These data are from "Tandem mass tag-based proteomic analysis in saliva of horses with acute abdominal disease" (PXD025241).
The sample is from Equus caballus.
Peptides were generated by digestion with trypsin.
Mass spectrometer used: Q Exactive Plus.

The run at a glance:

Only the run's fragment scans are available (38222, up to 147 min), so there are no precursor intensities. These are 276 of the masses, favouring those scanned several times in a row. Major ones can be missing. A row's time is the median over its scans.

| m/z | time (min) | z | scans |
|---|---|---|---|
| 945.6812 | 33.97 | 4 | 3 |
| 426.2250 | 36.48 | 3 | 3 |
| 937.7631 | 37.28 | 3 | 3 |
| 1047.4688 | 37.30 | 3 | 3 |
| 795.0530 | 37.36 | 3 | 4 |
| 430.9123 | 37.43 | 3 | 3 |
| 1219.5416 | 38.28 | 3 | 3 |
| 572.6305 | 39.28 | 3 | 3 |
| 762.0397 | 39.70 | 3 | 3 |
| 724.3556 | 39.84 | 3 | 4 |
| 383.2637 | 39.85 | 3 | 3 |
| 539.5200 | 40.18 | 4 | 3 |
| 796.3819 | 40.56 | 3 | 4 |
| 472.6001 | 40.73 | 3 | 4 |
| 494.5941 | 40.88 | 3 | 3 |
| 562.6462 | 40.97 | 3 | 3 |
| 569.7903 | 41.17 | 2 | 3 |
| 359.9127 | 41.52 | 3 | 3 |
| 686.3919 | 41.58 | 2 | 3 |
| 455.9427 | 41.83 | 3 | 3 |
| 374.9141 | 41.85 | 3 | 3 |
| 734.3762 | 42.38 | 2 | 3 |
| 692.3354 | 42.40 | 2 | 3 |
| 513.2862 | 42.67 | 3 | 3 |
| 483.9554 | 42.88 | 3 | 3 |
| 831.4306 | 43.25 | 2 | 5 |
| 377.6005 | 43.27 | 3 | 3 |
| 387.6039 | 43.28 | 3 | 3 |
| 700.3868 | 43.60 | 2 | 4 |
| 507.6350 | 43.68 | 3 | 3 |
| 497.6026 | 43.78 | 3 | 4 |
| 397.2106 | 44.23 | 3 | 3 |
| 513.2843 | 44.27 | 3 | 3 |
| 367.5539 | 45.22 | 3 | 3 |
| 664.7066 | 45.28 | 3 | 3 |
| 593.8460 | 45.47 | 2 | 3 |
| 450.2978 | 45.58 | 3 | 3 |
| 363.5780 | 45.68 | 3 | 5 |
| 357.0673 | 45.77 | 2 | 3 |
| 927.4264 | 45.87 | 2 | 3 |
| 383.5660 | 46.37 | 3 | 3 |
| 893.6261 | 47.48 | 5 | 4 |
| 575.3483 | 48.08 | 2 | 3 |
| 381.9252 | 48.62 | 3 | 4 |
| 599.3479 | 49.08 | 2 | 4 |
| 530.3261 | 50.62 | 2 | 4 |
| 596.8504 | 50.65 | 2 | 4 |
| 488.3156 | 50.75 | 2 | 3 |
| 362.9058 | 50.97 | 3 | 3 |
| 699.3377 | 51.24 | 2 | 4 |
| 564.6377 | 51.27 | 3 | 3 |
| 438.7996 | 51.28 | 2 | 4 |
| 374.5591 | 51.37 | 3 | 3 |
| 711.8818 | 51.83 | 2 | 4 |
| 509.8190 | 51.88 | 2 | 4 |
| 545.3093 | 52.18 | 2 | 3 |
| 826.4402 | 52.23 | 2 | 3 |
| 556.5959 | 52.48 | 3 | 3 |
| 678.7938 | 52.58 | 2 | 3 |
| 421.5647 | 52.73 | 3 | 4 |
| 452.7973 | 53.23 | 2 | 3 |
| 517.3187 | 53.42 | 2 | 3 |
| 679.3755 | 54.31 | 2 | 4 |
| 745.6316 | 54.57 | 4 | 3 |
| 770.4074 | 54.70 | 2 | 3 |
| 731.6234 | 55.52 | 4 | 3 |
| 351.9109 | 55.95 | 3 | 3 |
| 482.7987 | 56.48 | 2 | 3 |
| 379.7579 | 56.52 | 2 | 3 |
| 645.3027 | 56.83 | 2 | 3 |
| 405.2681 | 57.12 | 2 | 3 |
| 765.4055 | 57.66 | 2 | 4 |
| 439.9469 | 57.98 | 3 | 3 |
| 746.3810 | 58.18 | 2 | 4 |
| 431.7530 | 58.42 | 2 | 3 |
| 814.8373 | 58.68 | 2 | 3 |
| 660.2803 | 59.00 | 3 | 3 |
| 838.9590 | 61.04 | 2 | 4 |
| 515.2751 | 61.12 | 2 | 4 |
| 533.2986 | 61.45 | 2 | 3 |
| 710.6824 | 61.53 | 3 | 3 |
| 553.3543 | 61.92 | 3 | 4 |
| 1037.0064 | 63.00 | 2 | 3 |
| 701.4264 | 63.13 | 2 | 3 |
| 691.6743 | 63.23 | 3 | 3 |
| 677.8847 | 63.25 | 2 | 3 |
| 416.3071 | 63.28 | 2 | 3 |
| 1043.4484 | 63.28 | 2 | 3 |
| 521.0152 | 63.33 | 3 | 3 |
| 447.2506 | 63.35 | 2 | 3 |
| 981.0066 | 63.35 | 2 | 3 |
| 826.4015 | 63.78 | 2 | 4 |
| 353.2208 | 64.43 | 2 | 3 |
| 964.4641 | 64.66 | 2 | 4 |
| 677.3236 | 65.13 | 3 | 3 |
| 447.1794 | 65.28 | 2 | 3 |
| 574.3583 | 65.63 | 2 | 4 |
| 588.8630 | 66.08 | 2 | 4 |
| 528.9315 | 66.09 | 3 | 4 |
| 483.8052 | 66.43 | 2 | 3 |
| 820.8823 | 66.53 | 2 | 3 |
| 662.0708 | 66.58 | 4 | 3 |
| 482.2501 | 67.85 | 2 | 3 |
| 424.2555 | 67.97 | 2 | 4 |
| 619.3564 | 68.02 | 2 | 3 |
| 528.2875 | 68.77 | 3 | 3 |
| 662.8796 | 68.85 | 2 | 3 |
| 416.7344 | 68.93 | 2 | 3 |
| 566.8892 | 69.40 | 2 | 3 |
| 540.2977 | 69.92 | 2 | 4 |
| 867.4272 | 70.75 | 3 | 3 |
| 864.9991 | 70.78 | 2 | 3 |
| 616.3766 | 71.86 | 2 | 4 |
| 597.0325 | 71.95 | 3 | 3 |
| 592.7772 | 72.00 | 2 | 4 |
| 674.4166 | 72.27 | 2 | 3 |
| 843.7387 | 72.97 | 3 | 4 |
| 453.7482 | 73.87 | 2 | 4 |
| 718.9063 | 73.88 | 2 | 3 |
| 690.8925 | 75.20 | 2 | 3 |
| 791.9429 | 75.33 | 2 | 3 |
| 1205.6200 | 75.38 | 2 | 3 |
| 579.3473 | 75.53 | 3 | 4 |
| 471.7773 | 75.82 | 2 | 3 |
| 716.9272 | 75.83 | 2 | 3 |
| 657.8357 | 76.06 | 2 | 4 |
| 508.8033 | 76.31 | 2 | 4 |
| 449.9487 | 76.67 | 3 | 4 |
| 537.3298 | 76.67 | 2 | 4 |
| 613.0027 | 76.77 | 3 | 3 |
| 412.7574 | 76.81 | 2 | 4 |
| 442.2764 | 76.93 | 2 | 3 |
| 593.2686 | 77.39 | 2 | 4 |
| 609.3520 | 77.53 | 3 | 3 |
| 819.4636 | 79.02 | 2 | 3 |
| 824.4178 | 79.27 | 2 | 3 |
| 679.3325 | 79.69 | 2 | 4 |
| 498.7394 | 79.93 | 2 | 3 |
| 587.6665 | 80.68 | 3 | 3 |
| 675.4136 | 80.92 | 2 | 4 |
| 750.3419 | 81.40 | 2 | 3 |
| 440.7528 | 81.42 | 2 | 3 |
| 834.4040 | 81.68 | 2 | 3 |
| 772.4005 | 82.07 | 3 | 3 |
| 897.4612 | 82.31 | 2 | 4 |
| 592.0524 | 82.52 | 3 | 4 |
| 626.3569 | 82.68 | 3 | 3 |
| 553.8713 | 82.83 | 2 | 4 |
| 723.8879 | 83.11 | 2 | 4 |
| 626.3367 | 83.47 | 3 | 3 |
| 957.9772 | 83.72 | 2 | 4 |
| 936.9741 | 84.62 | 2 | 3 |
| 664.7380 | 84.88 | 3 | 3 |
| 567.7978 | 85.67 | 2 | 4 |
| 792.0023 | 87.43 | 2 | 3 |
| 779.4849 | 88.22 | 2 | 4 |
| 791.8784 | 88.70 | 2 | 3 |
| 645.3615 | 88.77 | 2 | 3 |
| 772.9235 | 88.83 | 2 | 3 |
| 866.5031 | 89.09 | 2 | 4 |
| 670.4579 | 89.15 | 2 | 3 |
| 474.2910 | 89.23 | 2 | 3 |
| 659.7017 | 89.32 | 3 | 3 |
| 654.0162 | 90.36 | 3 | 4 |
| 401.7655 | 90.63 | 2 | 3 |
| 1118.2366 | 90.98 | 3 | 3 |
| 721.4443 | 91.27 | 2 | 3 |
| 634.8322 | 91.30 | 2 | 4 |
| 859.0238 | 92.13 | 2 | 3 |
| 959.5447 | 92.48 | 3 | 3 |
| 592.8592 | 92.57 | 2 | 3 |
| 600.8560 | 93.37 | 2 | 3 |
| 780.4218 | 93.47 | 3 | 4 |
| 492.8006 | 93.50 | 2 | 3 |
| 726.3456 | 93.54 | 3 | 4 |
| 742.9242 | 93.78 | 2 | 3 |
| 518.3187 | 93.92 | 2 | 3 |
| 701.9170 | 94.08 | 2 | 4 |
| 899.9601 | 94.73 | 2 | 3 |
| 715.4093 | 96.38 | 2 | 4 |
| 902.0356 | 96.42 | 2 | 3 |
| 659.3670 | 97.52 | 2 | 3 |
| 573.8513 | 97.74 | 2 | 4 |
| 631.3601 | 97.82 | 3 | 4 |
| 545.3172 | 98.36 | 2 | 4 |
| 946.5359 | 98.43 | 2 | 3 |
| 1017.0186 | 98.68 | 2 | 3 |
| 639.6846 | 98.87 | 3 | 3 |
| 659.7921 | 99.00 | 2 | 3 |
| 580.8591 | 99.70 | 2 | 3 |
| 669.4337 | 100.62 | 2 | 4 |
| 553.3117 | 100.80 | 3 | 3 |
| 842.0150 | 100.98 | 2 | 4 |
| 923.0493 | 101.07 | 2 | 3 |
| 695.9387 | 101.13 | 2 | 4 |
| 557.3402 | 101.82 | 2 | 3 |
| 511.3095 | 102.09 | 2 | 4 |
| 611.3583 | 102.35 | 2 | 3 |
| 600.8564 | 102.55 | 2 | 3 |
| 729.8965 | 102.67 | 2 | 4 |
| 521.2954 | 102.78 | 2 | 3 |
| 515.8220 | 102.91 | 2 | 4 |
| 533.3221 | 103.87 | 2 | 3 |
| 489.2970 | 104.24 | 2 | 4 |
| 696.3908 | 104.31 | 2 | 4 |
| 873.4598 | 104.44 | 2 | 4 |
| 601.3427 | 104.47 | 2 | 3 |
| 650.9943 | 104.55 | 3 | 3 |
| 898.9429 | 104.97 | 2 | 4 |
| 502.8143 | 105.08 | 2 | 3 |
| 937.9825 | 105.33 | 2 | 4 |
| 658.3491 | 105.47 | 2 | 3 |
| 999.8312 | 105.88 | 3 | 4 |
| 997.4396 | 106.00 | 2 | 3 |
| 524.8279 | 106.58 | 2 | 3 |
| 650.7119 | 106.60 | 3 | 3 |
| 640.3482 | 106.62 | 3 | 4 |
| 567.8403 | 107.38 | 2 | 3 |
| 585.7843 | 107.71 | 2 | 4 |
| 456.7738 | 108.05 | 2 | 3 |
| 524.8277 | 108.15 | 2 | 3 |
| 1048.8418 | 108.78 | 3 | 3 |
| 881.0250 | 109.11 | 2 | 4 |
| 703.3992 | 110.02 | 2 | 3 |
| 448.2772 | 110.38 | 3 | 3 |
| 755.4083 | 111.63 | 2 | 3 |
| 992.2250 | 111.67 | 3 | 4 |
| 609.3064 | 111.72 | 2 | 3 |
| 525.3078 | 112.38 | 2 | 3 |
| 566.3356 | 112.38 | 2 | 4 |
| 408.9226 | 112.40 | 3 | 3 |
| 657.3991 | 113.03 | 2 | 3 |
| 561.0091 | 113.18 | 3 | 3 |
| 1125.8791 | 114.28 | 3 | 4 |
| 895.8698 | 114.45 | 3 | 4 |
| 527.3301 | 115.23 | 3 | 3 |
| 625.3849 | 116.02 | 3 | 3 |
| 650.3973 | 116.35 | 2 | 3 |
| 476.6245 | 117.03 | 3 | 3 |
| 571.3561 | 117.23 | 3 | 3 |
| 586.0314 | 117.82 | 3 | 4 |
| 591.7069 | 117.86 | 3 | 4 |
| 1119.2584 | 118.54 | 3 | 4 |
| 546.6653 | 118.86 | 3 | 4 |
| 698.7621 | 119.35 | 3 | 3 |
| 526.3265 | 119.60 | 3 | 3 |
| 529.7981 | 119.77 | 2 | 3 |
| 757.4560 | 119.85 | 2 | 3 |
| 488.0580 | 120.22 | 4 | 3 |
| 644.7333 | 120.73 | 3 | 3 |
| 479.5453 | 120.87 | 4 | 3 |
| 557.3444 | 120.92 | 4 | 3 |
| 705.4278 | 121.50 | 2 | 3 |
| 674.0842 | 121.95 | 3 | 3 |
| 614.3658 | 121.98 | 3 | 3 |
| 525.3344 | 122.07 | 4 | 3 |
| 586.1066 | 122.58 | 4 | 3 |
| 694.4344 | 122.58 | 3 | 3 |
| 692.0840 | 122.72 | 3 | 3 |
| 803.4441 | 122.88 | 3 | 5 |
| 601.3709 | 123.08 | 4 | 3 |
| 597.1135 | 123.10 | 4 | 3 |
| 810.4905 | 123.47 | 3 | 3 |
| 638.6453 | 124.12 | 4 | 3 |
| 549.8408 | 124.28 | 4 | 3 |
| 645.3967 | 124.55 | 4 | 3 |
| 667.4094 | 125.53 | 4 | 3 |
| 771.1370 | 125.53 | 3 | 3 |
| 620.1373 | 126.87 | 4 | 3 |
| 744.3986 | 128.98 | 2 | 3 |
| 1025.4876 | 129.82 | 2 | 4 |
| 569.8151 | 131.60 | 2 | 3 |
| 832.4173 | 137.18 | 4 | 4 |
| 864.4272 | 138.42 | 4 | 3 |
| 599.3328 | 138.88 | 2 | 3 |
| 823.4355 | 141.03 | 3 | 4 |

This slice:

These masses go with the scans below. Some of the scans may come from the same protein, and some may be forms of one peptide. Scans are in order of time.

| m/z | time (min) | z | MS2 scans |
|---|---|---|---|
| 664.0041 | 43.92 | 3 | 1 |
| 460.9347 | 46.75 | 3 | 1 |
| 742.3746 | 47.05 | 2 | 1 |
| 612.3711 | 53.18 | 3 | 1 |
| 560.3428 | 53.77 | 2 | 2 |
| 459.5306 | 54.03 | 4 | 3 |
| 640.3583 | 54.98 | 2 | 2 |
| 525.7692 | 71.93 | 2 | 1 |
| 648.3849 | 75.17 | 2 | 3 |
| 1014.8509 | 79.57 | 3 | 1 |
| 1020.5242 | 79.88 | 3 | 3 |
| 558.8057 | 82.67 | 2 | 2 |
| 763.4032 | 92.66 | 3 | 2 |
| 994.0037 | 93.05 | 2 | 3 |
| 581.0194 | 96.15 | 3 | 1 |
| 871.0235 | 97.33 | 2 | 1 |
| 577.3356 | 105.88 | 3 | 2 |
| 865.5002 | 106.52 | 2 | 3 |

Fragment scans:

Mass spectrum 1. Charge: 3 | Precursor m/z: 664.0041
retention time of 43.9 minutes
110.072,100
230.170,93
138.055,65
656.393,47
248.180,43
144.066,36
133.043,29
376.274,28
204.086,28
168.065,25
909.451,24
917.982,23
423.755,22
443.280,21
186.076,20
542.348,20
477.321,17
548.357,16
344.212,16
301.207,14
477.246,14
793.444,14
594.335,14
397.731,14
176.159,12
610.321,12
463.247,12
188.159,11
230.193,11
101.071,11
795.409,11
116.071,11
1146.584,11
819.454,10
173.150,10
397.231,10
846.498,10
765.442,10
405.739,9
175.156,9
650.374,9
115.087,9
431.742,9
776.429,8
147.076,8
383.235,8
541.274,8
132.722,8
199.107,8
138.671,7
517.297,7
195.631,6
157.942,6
Leading candidate: (tmt)-NVVNHC(cam)QGGSC(cam)ATK(tmt)
Confidence in the match: confident, 99%
Source protein: Calcium-activated chloride channel regulator 1 (CLCA1, Q2TU62)
Annotated peaks: 101.071 (Imm-Q), 110.072 (Imm-H), 133.043 (Imm-C(cam)), 230.170 (whole tag), 344.212 (b1), 376.274 (y1), 397.231 (b5^2), 443.280 (b2), 477.246 (b6^2), 477.321 (y2), 541.274 (b7^2), 542.348 (b3), 548.357 (y3), 656.393 (b4), 776.429 (b5-17), 793.444 (b5), 795.409 (y5), 909.451 (y7)

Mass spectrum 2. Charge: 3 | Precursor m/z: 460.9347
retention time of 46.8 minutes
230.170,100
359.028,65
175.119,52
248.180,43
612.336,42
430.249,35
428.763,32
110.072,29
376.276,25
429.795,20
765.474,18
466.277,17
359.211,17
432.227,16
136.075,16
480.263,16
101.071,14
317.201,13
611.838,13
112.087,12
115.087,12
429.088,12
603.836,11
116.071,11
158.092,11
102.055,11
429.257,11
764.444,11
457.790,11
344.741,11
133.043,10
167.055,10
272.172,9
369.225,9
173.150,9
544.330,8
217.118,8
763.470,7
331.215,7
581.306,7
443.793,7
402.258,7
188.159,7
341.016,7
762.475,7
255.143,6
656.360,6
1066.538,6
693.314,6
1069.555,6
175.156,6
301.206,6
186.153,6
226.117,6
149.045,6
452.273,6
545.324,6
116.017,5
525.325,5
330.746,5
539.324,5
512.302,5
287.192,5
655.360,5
Leading candidate: (tmt)-TK(tmt)PEYER
Confidence in the match: possible, 55%
Also possible: anything else, possible, 45%
Source protein: Calcium-activated chloride channel regulator 1 (CLCA1, Q2TU62), if the peptide is right
Annotated peaks: 102.055 (Imm-E), 112.087 (Imm-R-17), 136.075 (Imm-Y), 158.092 (y1-17), 175.119 (y1), 230.170 (whole tag), 331.215 (b1), 344.741 (b2^2), 457.790 (b4^2), 539.324 (b5^2), 603.836 (b6^2), 693.314 (y5)

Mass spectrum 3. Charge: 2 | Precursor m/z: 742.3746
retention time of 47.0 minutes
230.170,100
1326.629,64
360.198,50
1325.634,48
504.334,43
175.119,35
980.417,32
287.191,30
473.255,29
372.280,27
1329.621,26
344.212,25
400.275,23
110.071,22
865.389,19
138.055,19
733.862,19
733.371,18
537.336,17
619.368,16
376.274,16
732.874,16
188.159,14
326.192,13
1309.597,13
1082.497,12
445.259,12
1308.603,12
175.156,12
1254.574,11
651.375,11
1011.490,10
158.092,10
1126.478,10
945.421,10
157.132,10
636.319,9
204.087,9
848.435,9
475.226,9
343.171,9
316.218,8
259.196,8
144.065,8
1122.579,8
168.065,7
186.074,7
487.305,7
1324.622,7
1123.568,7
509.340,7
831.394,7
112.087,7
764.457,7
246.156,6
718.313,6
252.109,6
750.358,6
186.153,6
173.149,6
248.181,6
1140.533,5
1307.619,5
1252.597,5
Leading candidate: (tmt)-NEYNDDQK(tmt)
Confidence in the match: confident, 99%
Source protein: Calcium-activated chloride channel regulator 1 (CLCA1, Q2TU62)
Annotated peaks: 230.170 (whole tag), 316.218 (a1), 344.212 (b1), 376.274 (y1), 445.259 (a2), 473.255 (b2), 487.305 (y2-17), 504.334 (y2), 619.368 (y3), 636.319 (b3), 733.371 (parent-18^2), 733.862 (parent-17^2), 750.358 (b4), 831.394 (y5-17), 848.435 (y5), 865.389 (b5), 980.417 (b6), 1011.490 (y6), 1140.533 (y7)

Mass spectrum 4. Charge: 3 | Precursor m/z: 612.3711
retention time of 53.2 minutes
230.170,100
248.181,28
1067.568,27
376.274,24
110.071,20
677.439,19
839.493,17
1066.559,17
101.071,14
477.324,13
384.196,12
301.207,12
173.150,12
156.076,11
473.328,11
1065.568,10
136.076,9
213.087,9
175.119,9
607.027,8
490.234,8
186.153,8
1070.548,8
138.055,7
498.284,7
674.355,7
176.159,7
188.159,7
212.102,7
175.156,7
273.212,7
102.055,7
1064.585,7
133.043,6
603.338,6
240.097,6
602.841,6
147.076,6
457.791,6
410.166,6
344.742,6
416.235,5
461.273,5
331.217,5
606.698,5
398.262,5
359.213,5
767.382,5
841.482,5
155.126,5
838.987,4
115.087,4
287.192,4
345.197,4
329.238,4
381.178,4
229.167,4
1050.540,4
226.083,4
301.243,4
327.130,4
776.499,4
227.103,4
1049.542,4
Leading candidate: (tmt)-TK(tmt)PEYERPK(tmt)
Confidence in the match: likely, 65%
Also possible: anything else, unlikely, 35%
Source protein: Calcium-activated chloride channel regulator 1 (CLCA1, Q2TU62), if the peptide is right
Annotated peaks: 102.055 (Imm-E), 136.076 (Imm-Y), 230.170 (whole tag), 331.217 (b1), 344.742 (b2^2), 376.274 (y1), 457.791 (b4^2), 461.273 (y5^2), 473.328 (y2), 606.698 (parent-17^3)

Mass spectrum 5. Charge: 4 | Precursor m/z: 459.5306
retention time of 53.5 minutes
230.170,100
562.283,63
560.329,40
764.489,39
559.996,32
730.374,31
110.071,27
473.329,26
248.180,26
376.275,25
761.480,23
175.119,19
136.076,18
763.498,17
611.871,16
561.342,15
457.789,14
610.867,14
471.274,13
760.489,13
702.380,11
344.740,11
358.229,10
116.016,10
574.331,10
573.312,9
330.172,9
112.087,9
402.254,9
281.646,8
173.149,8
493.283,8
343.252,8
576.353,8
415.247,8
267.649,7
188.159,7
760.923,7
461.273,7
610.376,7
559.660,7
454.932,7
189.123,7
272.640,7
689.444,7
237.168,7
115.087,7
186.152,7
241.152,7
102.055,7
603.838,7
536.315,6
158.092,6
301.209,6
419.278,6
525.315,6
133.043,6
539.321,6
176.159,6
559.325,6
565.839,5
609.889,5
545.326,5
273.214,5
Leading candidate: (tmt)-TK(tmt)PEYERPK(tmt)
Confidence in the match: likely, 80%
Also possible: anything else, unlikely, 20%
Source protein: Calcium-activated chloride channel regulator 1 (CLCA1, Q2TU62), if the peptide is right
Annotated peaks: 102.055 (Imm-E), 112.087 (Imm-R-17), 136.076 (Imm-Y), 230.170 (whole tag), 237.168 (y2^2), 344.740 (b2^2), 376.275 (y1), 454.932 (b7^3), 457.789 (b4^2), 461.273 (y5^2), 473.329 (y2), 539.321 (b5^2), 603.838 (b6^2)

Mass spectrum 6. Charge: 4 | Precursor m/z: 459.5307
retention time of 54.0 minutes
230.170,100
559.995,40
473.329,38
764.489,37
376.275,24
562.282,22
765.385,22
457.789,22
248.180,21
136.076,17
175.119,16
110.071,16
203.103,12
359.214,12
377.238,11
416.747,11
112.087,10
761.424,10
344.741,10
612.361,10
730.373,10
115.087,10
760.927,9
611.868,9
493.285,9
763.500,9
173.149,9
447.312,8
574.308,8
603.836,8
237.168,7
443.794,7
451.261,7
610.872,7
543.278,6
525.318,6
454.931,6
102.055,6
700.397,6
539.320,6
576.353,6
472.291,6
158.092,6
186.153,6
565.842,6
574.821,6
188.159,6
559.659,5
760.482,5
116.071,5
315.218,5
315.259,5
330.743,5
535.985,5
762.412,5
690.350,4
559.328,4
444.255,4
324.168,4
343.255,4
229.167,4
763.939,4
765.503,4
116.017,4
Leading candidate: (tmt)-TK(tmt)PEYERPK(tmt)
Confidence in the match: confident, 99%
Source protein: Calcium-activated chloride channel regulator 1 (CLCA1, Q2TU62)
Annotated peaks: 102.055 (Imm-E), 112.087 (Imm-R-17), 136.076 (Imm-Y), 230.170 (whole tag), 237.168 (y2^2), 315.218 (y3^2), 344.741 (b2^2), 376.275 (y1), 454.931 (b7^3), 457.789 (b4^2), 473.329 (y2), 539.320 (b5^2), 603.836 (b6^2)

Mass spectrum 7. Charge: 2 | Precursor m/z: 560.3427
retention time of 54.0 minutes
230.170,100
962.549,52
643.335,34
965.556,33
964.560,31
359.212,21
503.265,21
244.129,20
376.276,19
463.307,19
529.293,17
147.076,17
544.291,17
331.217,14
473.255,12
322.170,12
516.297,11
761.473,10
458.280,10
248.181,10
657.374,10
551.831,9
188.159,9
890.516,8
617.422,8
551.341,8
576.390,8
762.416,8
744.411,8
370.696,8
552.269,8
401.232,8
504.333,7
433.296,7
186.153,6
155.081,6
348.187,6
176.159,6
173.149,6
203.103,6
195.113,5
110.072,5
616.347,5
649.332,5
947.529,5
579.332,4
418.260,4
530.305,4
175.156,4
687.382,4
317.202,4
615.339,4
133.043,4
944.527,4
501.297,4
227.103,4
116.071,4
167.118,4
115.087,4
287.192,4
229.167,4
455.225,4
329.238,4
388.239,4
Leading candidate: (tmt)-SADIAGK(tmt)
Confidence in the match: likely, 80%
Also possible: anything else, unlikely, 20%
Source protein: Calcium-activated chloride channel regulator 1 (CLCA1, Q2TU62), if the peptide is right
Annotated peaks: 230.170 (whole tag), 317.202 (b1), 376.276 (y1), 388.239 (b2), 433.296 (y2), 503.265 (b3), 504.333 (y3), 551.341 (parent-18^2), 551.831 (parent-17^2), 616.347 (b4), 617.422 (y4), 687.382 (b5), 744.411 (b6)

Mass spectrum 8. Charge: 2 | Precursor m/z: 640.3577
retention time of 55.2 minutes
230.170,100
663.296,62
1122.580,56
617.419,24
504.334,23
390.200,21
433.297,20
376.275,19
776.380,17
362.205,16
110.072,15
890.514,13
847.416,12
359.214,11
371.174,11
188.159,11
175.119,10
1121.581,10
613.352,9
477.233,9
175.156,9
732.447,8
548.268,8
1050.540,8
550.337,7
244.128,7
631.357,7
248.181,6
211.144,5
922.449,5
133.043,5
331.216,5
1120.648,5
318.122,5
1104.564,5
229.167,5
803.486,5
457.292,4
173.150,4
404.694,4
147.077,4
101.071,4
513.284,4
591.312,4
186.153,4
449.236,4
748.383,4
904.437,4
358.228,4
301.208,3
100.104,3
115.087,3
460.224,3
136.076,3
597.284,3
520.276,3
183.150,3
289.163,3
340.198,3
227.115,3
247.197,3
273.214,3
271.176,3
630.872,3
Leading candidate: (tmt)-C(cam)SADIAGK(tmt)
Confidence in the match: confident, 99%
Source protein: Calcium-activated chloride channel regulator 1 (CLCA1, Q2TU62)
Annotated peaks: 133.043 (Imm-C(cam)), 230.170 (whole tag), 362.205 (a1), 376.275 (y1), 390.200 (b1), 433.297 (y2), 449.236 (a2), 477.233 (b2), 504.334 (y3), 520.276 (a3), 548.268 (b3), 617.419 (y4), 631.357 (parent-18^2), 663.296 (b4), 732.447 (y5), 748.383 (a5), 776.380 (b5), 803.486 (y6), 847.416 (b6), 890.514 (y7), 904.437 (b7)

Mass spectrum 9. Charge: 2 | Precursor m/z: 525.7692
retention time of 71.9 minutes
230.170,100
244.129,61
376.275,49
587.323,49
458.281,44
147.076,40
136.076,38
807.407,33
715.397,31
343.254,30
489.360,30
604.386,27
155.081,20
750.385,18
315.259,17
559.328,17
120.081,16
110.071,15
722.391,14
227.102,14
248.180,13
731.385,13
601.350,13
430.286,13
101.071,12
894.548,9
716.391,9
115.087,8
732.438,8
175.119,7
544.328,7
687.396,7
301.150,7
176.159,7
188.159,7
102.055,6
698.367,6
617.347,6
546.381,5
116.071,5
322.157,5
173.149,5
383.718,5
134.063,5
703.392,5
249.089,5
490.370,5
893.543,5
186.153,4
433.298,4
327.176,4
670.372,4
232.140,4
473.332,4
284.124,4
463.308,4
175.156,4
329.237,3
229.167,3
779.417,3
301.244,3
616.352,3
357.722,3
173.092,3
Leading candidate: (tmt)-LDEYGPQ
Confidence in the match: confident, 98%
Source protein: Calcium-activated chloride channel regulator 1 (CLCA1, Q2TU62)
Annotated peaks: 101.071 (Imm-Q), 102.055 (Imm-E), 136.076 (Imm-Y), 147.076 (y1), 155.081 (internal GP), 227.102 (y2-17), 230.170 (whole tag), 244.129 (y2), 284.124 (y3-17), 301.150 (y3), 315.259 (a1), 343.254 (b1), 430.286 (a2), 458.281 (b2), 559.328 (a3), 587.323 (b3), 722.391 (a4), 750.385 (b4), 779.417 (a5), 807.407 (b5)

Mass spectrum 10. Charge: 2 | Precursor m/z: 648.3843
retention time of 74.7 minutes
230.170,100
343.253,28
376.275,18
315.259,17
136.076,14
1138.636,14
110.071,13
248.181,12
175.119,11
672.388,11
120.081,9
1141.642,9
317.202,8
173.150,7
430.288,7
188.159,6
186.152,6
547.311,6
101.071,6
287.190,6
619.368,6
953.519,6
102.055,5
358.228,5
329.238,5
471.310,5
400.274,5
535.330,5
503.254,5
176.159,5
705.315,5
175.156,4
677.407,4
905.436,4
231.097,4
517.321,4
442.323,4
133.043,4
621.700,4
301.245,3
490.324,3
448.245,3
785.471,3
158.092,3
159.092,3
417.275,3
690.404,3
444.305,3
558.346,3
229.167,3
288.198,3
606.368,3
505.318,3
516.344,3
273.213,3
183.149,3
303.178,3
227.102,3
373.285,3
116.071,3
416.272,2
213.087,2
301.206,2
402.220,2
Leading candidate: (tmt)-LFEATEK(tmt)
Confidence in the match: confident, 99%
Source protein: Calcium-activated chloride channel regulator 1 (CLCA1, Q2TU62)
Annotated peaks: 102.055 (Imm-E), 120.081 (Imm-F), 230.170 (whole tag), 315.259 (a1), 343.253 (b1), 376.275 (y1), 490.324 (b2), 505.318 (y2), 606.368 (y3), 619.368 (b3), 672.388 (b4-18), 677.407 (y4), 690.404 (b4), 953.519 (y6)

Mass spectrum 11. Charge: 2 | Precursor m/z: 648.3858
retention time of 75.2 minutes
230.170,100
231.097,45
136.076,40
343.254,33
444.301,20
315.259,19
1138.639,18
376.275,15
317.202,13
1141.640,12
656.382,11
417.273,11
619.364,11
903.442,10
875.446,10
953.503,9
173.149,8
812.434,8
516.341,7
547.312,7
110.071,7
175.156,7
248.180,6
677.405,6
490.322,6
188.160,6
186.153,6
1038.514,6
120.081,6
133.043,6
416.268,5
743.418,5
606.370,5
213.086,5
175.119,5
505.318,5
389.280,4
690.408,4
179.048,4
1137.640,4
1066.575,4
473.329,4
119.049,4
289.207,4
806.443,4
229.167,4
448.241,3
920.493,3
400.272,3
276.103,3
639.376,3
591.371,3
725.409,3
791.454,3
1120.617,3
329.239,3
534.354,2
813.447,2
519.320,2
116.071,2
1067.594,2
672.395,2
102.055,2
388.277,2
The same precursor as scan 10. Shared peaks include that scan's b2, b3, b4, y1, y2, y3, y4 and y6.
Leading candidate: (tmt)-LFEATEK(tmt)
Confidence in the match: confident, 99%
Source protein: Calcium-activated chloride channel regulator 1 (CLCA1, Q2TU62)
Annotated peaks: 102.055 (Imm-E), 120.081 (Imm-F), 230.170 (whole tag), 315.259 (a1), 343.254 (b1), 376.275 (y1), 490.322 (b2), 505.318 (y2), 591.371 (a3), 606.370 (y3), 619.364 (b3), 639.376 (parent-18^2), 672.395 (b4-18), 677.405 (y4), 690.408 (b4), 791.454 (b5), 806.443 (y5), 920.493 (b6), 953.503 (y6)

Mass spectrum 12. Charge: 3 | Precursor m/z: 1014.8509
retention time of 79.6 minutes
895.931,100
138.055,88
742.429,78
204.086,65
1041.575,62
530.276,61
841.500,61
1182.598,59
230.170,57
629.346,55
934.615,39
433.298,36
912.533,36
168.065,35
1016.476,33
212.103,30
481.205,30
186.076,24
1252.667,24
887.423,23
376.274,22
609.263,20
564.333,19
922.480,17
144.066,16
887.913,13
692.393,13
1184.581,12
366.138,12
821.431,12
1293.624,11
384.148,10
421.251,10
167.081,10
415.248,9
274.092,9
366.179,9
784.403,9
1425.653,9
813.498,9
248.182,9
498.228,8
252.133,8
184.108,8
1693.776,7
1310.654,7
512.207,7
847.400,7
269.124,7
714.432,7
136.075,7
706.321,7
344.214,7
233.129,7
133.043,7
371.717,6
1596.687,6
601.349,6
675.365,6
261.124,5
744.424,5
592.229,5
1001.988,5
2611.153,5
Leading candidate: (tmt)-NADVLVAEPNPPGNDQPYTEQMGK(tmt)
Confidence in the match: confident, 99%
Source protein: Calcium-activated chloride channel regulator 1 (CLCA1, Q2TU62)
Annotated peaks: 136.075 (Imm-Y), 184.108 (internal PN-28), 212.103 (internal PN), 230.170 (whole tag), 233.129 (internal PY-28), 252.133 (internal PPG), 261.124 (internal PY), 269.124 (internal PGN), 344.214 (b1), 376.274 (y1), 384.148 (internal PGND), 415.248 (b2), 433.298 (y2), 481.205 (internal PPGND), 512.207 (internal PGNDQ), 530.276 (b3), 564.333 (y3), 601.349 (a4), 609.263 (internal PPGNDQ), 629.346 (b4), 675.365 (y4-17), 692.393 (y4), 714.432 (a5), 742.429 (b5), 813.498 (a6), 821.431 (y5), 841.500 (b6), 847.400 (y13^2), 887.423 (y14-17^2), 895.931 (y14^2), 912.533 (b7), 922.480 (y6), 1041.575 (b8), 1182.598 (y8), 1252.667 (b10), 1293.624 (y9-17), 1310.654 (y9), 1693.776 (y13)

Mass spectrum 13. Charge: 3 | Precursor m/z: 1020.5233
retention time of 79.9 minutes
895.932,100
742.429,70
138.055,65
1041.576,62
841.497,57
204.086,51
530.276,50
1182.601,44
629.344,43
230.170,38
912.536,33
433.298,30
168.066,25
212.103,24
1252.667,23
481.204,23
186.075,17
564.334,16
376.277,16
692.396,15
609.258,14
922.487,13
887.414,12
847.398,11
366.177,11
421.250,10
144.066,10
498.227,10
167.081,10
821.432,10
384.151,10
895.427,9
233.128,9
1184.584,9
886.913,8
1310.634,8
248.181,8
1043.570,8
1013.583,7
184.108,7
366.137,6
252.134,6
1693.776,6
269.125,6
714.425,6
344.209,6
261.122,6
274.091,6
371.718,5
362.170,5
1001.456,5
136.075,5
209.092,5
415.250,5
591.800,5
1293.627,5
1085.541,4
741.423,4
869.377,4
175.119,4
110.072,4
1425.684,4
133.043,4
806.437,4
Leading candidate: (tmt)-NADVLVAEPNPP(ox)GNDQPYTEQMGK(tmt) picked at isotope +1
Confidence in the match: possible, 60%
Also possible: (tmt)-NADVLVAEPNP(ox)PGNDQPYTEQMGK(tmt) picked at isotope +1, unlikely, 20%; (tmt)-NADVLVAEP(ox)NPPGNDQPYTEQMGK(tmt) picked at isotope +1, unlikely, 10%
Positional isomers that this scan does not fully resolve.
Source protein: Calcium-activated chloride channel regulator 1 (CLCA1, Q2TU62)
Annotated peaks, assuming the first: 136.075 (Imm-Y), 184.108 (internal PN-28), 212.103 (internal PN), 230.170 (whole tag), 233.128 (internal PY-28), 261.122 (internal PY), 344.209 (b1), 362.170 (internal PYT), 376.277 (y1), 415.250 (b2), 433.298 (y2), 530.276 (b3), 564.334 (y3), 591.800 (y8^2), 629.344 (b4), 692.396 (y4), 742.429 (b5), 821.432 (y5), 841.497 (b6), 912.536 (b7), 922.487 (y6), 1013.583 (a8), 1041.576 (b8), 1085.541 (y7), 1182.601 (y8), 1252.667 (b10), 1293.627 (y9-17), 1425.684 (y10)

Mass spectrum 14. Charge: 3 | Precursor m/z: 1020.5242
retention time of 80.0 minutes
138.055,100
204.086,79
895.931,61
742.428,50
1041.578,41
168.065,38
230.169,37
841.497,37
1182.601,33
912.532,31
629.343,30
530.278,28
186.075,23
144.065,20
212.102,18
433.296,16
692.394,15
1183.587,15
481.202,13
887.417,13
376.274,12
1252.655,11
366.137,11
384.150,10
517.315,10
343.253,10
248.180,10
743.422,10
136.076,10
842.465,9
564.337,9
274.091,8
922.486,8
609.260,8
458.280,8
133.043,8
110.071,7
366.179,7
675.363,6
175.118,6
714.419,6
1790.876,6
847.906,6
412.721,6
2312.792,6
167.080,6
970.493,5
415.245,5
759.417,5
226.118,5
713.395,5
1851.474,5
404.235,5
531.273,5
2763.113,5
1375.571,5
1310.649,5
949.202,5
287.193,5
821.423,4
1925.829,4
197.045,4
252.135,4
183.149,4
Leading candidate: (tmt)-NADVLVAEPNPP(ox)GNDQPYTEQMGK(tmt) picked at isotope +1
Confidence in the match: possible, 60%
Also possible: (tmt)-NADVLVAEP(ox)NPPGNDQPYTEQMGK(tmt) picked at isotope +1, unlikely, 25%; anything else, unlikely, 15%
Positional isomers that this scan does not fully resolve.
Source protein: Calcium-activated chloride channel regulator 1 (CLCA1, Q2TU62)
Annotated peaks, assuming the first: 136.076 (Imm-Y), 230.169 (whole tag), 376.274 (y1), 415.245 (b2), 433.296 (y2), 530.278 (b3), 564.337 (y3), 629.343 (b4), 675.363 (y4-17), 692.394 (y4), 742.428 (b5), 841.497 (b6), 912.532 (b7), 922.486 (y6), 1041.578 (b8), 1182.601 (y8), 1252.655 (b10), 1310.649 (y9)

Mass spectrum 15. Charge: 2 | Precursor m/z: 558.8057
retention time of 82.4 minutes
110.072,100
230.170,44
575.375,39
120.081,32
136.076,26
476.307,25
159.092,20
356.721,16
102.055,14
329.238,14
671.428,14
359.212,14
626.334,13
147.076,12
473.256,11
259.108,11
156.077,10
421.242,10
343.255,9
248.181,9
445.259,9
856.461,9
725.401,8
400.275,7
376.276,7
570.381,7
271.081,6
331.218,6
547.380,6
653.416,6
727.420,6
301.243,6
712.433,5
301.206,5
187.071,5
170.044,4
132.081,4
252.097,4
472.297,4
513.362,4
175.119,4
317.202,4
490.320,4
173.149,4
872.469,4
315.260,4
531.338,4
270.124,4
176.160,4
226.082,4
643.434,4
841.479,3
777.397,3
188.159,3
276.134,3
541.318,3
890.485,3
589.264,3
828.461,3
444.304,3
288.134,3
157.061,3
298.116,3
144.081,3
Leading candidate: (tmt)-VFVHEWA
Confidence in the match: probable, 85%
Also possible: anything else, unlikely, 15%
Source protein: Calcium-activated chloride channel regulator 1 (CLCA1, Q2TU62)
Annotated peaks: 102.055 (Imm-E), 110.072 (Imm-H), 120.081 (Imm-F), 159.092 (Imm-W), 230.170 (whole tag), 276.134 (y2), 301.243 (a1), 329.238 (b1), 356.721 (b4^2), 421.242 (b5^2), 476.307 (b2), 547.380 (a3), 575.375 (b3), 712.433 (b4), 841.479 (b5)

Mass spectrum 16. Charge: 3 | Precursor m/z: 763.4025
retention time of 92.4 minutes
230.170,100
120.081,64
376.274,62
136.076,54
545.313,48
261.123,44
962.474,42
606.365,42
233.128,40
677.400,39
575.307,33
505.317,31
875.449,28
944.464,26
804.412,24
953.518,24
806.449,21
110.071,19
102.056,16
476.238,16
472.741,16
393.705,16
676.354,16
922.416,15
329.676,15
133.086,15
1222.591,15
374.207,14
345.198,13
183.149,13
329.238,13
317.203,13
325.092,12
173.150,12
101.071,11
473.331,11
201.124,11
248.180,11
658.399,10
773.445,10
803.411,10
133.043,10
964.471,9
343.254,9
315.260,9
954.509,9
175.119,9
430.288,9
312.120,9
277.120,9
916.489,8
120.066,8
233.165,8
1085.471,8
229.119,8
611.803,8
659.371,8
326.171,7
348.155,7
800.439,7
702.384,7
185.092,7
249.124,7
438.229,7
Compared with scan 11, this peptide measures about 992.43 Da heavier. The peaks in common include that scan's y1, y2, y3, y4, y5 and y6.
Leading candidate: (tmt)-DMVTQASPYLFEATEK(tmt)
Confidence in the match: confident, 99%
Source protein: Calcium-activated chloride channel regulator 1 (CLCA1, Q2TU62)
Annotated peaks: 101.071 (Imm-Q), 102.056 (Imm-E), 120.081 (Imm-F), 136.076 (Imm-Y), 185.092 (internal SP), 201.124 (internal VT), 230.170 (whole tag), 233.128 (internal PY-28), 249.124 (internal FE-28), 261.123 (internal PY), 277.120 (internal FE), 317.203 (a1), 345.198 (b1), 348.155 (internal SPY), 374.207 (internal PYL), 376.274 (y1), 476.238 (b2), 505.317 (y2), 575.307 (b3), 606.365 (y3), 676.354 (b4), 677.400 (y4), 804.412 (b5), 806.449 (y5), 875.449 (b6), 944.464 (b7-18), 953.518 (y6), 962.474 (b7), 1222.591 (b9)

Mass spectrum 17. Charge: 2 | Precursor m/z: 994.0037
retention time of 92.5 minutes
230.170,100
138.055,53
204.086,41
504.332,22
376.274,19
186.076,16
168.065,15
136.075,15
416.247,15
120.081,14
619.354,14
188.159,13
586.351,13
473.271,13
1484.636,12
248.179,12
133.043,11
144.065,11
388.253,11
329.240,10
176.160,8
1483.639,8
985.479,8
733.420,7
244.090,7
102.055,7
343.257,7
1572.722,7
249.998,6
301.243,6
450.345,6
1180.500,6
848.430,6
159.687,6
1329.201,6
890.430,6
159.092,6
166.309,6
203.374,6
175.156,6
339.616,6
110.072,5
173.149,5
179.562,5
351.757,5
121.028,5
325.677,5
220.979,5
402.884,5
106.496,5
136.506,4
Compared with scan 3, this peptide measures about 503.26 Da heavier. Recurring here: that scan's y1, y2, y3 and y5.
Leading candidate: (tmt)-WGLFNEYNDDQK(tmt)
Confidence in the match: confident, 99%
Source protein: Calcium-activated chloride channel regulator 1 (CLCA1, Q2TU62)
Annotated peaks: 102.055 (Imm-E), 120.081 (Imm-F), 136.075 (Imm-Y), 159.092 (Imm-W), 230.170 (whole tag), 376.274 (y1), 388.253 (a1), 416.247 (b1), 473.271 (b2), 504.332 (y2), 586.351 (b3), 619.354 (y3), 733.420 (b4), 848.430 (y5), 985.479 (parent-17^2)

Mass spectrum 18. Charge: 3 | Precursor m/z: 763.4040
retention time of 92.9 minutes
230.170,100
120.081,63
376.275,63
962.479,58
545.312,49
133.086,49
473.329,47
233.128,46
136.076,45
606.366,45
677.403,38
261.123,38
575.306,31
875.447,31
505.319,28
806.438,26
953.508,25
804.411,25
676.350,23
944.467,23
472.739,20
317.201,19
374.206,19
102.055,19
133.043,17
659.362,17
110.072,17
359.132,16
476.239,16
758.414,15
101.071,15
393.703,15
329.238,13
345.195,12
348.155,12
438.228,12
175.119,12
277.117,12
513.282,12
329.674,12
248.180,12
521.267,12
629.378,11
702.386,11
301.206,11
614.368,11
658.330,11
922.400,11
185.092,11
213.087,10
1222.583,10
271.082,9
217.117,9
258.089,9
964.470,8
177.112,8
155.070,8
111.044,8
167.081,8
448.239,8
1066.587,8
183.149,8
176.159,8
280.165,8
Same precursor as scan 16. The peaks in common include scan 16's b7, b9, y1, y2, y3, y4, y5 and y6.
Leading candidate: (tmt)-DMVTQASPYLFEATEK(tmt)
Confidence in the match: confident, 99%
Source protein: Calcium-activated chloride channel regulator 1 (CLCA1, Q2TU62)
Annotated peaks: 101.071 (Imm-Q), 102.055 (Imm-E), 120.081 (Imm-F), 136.076 (Imm-Y), 167.081 (internal SP-18), 185.092 (internal SP), 230.170 (whole tag), 233.128 (internal PY-28), 261.123 (internal PY), 277.117 (internal FE), 317.201 (a1), 345.195 (b1), 348.155 (internal SPY), 374.206 (internal PYL), 376.275 (y1), 448.239 (a2), 476.239 (b2), 505.319 (y2), 575.306 (b3), 606.366 (y3), 676.350 (b4), 677.403 (y4), 804.411 (b5), 806.438 (y5), 875.447 (b6), 944.467 (b7-18), 953.508 (y6), 962.479 (b7), 1066.587 (y7), 1222.583 (b9)

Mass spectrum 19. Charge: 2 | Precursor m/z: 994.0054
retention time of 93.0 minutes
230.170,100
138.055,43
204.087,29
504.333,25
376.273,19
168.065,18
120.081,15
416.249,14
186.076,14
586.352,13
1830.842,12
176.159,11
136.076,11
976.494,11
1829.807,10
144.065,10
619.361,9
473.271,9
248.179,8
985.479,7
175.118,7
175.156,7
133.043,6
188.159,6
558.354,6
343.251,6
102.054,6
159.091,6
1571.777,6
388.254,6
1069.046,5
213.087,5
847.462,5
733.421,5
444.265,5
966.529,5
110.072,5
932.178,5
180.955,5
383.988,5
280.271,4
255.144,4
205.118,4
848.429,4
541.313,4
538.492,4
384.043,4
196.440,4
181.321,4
The same precursor as scan 17. Recurring here: that scan's b1, b2, b3, b4, y1, y2, y3 and y5.
Leading candidate: (tmt)-WGLFNEYNDDQK(tmt)
Confidence in the match: confident, 99%
Source protein: Calcium-activated chloride channel regulator 1 (CLCA1, Q2TU62)
Annotated peaks: 102.054 (Imm-E), 120.081 (Imm-F), 136.076 (Imm-Y), 159.091 (Imm-W), 230.170 (whole tag), 376.273 (y1), 388.254 (a1), 416.249 (b1), 473.271 (b2), 504.333 (y2), 558.354 (a3), 586.352 (b3), 619.361 (y3), 733.421 (b4), 847.462 (b5), 848.429 (y5), 976.494 (b6), 985.479 (parent-17^2)

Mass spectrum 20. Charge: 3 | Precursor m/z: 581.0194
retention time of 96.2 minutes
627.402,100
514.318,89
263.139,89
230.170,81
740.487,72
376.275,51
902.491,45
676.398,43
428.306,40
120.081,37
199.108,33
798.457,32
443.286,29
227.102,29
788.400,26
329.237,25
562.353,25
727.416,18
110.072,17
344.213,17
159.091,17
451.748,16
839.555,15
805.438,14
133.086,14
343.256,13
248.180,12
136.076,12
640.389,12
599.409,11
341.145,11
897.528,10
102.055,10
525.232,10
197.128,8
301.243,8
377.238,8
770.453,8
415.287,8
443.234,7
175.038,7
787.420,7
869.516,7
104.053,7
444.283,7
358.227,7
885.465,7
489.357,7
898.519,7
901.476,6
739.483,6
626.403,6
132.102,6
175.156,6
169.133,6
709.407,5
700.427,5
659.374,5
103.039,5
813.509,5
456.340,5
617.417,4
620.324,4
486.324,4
Leading candidate: (tmt)-NVAILVPENWK(tmt)
Confidence in the match: confident, 99%
Source protein: Calcium-activated chloride channel regulator 1 (CLCA1, Q2TU62)
Annotated peaks: 102.055 (Imm-E), 159.091 (Imm-W), 169.133 (internal VP-28), 197.128 (internal VP), 199.108 (internal PE-28), 227.102 (internal PE), 230.170 (whole tag), 341.145 (internal PEN), 344.213 (b1), 376.275 (y1), 415.287 (a2), 443.234 (y5-17^2), 443.286 (b2), 451.748 (y5^2), 486.324 (a3), 514.318 (b3), 562.353 (y2), 599.409 (a4), 627.402 (b4), 659.374 (y3-17), 676.398 (y3), 740.487 (b5), 805.438 (y4), 839.555 (b6), 885.465 (y5-17), 902.491 (y5)

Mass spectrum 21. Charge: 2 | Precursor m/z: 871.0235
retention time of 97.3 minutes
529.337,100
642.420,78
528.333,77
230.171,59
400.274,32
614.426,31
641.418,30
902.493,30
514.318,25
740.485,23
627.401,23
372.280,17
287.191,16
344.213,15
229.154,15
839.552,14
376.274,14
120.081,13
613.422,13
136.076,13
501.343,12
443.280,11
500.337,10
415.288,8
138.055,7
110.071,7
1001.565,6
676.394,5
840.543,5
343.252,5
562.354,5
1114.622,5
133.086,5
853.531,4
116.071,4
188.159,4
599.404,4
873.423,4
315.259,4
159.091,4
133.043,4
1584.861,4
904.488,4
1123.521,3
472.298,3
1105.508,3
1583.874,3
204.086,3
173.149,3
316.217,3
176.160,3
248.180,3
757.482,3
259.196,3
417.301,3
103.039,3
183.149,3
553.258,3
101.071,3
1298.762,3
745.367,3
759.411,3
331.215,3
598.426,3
The same neutral mass as scan 20, at another charge. Shared peaks include scan 20's b3, b4, b5, b6, y1, y2, y3 and y5.
Leading candidate: (tmt)-NVAILVPENWK(tmt)
Confidence in the match: confident, 99%
Source protein: Calcium-activated chloride channel regulator 1 (CLCA1, Q2TU62)
Annotated peaks: 159.091 (Imm-W), 230.171 (whole tag), 316.217 (a1), 344.213 (b1), 376.274 (y1), 415.288 (a2), 443.280 (b2), 514.318 (b3), 562.354 (y2), 599.404 (a4), 627.401 (b4), 676.394 (y3), 740.485 (b5), 839.552 (b6), 902.493 (y5), 1001.565 (y6), 1298.762 (y9)

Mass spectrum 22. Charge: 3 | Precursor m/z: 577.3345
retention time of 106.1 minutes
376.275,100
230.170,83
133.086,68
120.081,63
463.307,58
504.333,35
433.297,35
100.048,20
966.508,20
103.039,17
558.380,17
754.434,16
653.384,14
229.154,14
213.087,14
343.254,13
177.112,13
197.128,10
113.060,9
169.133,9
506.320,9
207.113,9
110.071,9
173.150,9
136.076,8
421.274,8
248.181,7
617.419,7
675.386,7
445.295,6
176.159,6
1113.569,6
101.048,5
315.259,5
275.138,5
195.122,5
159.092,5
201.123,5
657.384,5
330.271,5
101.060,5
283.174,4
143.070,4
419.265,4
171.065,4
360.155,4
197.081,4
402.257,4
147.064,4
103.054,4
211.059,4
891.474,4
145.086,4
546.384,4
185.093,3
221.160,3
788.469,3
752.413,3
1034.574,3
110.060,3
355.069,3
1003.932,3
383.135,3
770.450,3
Leading candidate: (tmt)-IYFTPDFLAGK(tmt)
Confidence in the match: confident, 99%
Source protein: Calcium-activated chloride channel regulator 1 (CLCA1, Q2TU62)
Annotated peaks: 120.081 (Imm-F), 136.076 (Imm-Y), 230.170 (whole tag), 315.259 (a1), 343.254 (b1), 360.155 (internal PDF), 376.275 (y1), 433.297 (y2), 504.333 (y3), 506.320 (b2), 617.419 (y4), 653.384 (b3), 754.434 (b4), 966.508 (b6), 1113.569 (b7)

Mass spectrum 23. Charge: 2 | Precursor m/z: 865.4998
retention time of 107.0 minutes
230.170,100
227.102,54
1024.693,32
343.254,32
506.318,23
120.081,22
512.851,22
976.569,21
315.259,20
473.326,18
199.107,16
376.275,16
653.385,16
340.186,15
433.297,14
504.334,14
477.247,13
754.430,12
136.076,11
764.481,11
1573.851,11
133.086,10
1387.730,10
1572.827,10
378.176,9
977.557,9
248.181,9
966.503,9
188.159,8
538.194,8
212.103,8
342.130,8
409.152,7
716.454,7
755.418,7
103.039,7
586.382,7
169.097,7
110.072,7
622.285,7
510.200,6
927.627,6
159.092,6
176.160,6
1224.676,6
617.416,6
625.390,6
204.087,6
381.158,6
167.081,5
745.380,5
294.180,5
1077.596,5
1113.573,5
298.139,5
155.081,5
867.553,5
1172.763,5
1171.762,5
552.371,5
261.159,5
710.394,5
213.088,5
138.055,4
The same neutral mass as scan 22, in a different charge state. Shared peaks include that scan's b3, b4, b6, b7, y1, y2, y3 and y4.
Leading candidate: (tmt)-IYFTPDFLAGK(tmt)
Confidence in the match: confident, 99%
Source protein: Calcium-activated chloride channel regulator 1 (CLCA1, Q2TU62)
Annotated peaks: 120.081 (Imm-F), 136.076 (Imm-Y), 230.170 (whole tag), 315.259 (a1), 343.254 (b1), 376.275 (y1), 433.297 (y2), 504.334 (y3), 506.318 (b2), 617.416 (y4), 625.390 (a3), 653.385 (b3), 754.430 (b4), 764.481 (y5), 966.503 (b6), 976.569 (y7), 1077.596 (y8), 1113.573 (b7), 1224.676 (y9), 1387.730 (y10)

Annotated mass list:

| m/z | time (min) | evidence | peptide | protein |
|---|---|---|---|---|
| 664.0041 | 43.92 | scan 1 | (tmt)-NVVNHC(cam)QGGSC(cam)ATK(tmt) | CLCA1 |
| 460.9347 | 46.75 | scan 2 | (tmt)-TK(tmt)PEYER (uncertain) | CLCA1, if the peptide is right |
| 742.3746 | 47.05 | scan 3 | (tmt)-NEYNDDQK(tmt) | CLCA1 |
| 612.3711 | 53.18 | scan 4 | (tmt)-TK(tmt)PEYERPK(tmt) (uncertain) | CLCA1, if the peptide is right |
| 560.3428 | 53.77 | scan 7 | (tmt)-SADIAGK(tmt) (uncertain) | CLCA1, if the peptide is right |
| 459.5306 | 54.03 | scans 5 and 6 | (tmt)-TK(tmt)PEYERPK(tmt) | CLCA1 |
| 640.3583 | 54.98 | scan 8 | (tmt)-C(cam)SADIAGK(tmt) | CLCA1 |
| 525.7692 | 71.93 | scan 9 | (tmt)-LDEYGPQ | CLCA1 |
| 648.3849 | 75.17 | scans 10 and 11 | (tmt)-LFEATEK(tmt) | CLCA1 |
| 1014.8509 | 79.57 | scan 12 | (tmt)-NADVLVAEPNPPGNDQPYTEQMGK(tmt) | CLCA1 |
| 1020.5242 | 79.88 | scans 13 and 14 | (tmt)-NADVLVAEPNPP(ox)GNDQPYTEQMGK(tmt) picked at isotope +1 (site uncertain) | CLCA1 |
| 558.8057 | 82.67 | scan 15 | (tmt)-VFVHEWA | CLCA1 |
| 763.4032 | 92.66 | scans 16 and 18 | (tmt)-DMVTQASPYLFEATEK(tmt) | CLCA1 |
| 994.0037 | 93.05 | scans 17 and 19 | (tmt)-WGLFNEYNDDQK(tmt) | CLCA1 |
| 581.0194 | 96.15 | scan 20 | (tmt)-NVAILVPENWK(tmt) | CLCA1 |
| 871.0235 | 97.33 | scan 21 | (tmt)-NVAILVPENWK(tmt) | CLCA1 |
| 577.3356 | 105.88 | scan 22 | (tmt)-IYFTPDFLAGK(tmt) | CLCA1 |
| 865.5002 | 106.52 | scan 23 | (tmt)-IYFTPDFLAGK(tmt) | CLCA1 |

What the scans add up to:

- Scans 1, 3, 6, 8, 9, 10, 11, 12, 13, 14, 15, 16, 17, 18, 19, 20, 21, 22 and 23: 12 peptides of Calcium-activated chloride channel regulator 1 (CLCA1, Q2TU62). These scans cover residues 55-70, 76-95, 101-124, 132-142, 144-150, 153-159, 163-174 and 187-208 of its 913 residues. Scans 2, 4, 5 and 7 may belong here too.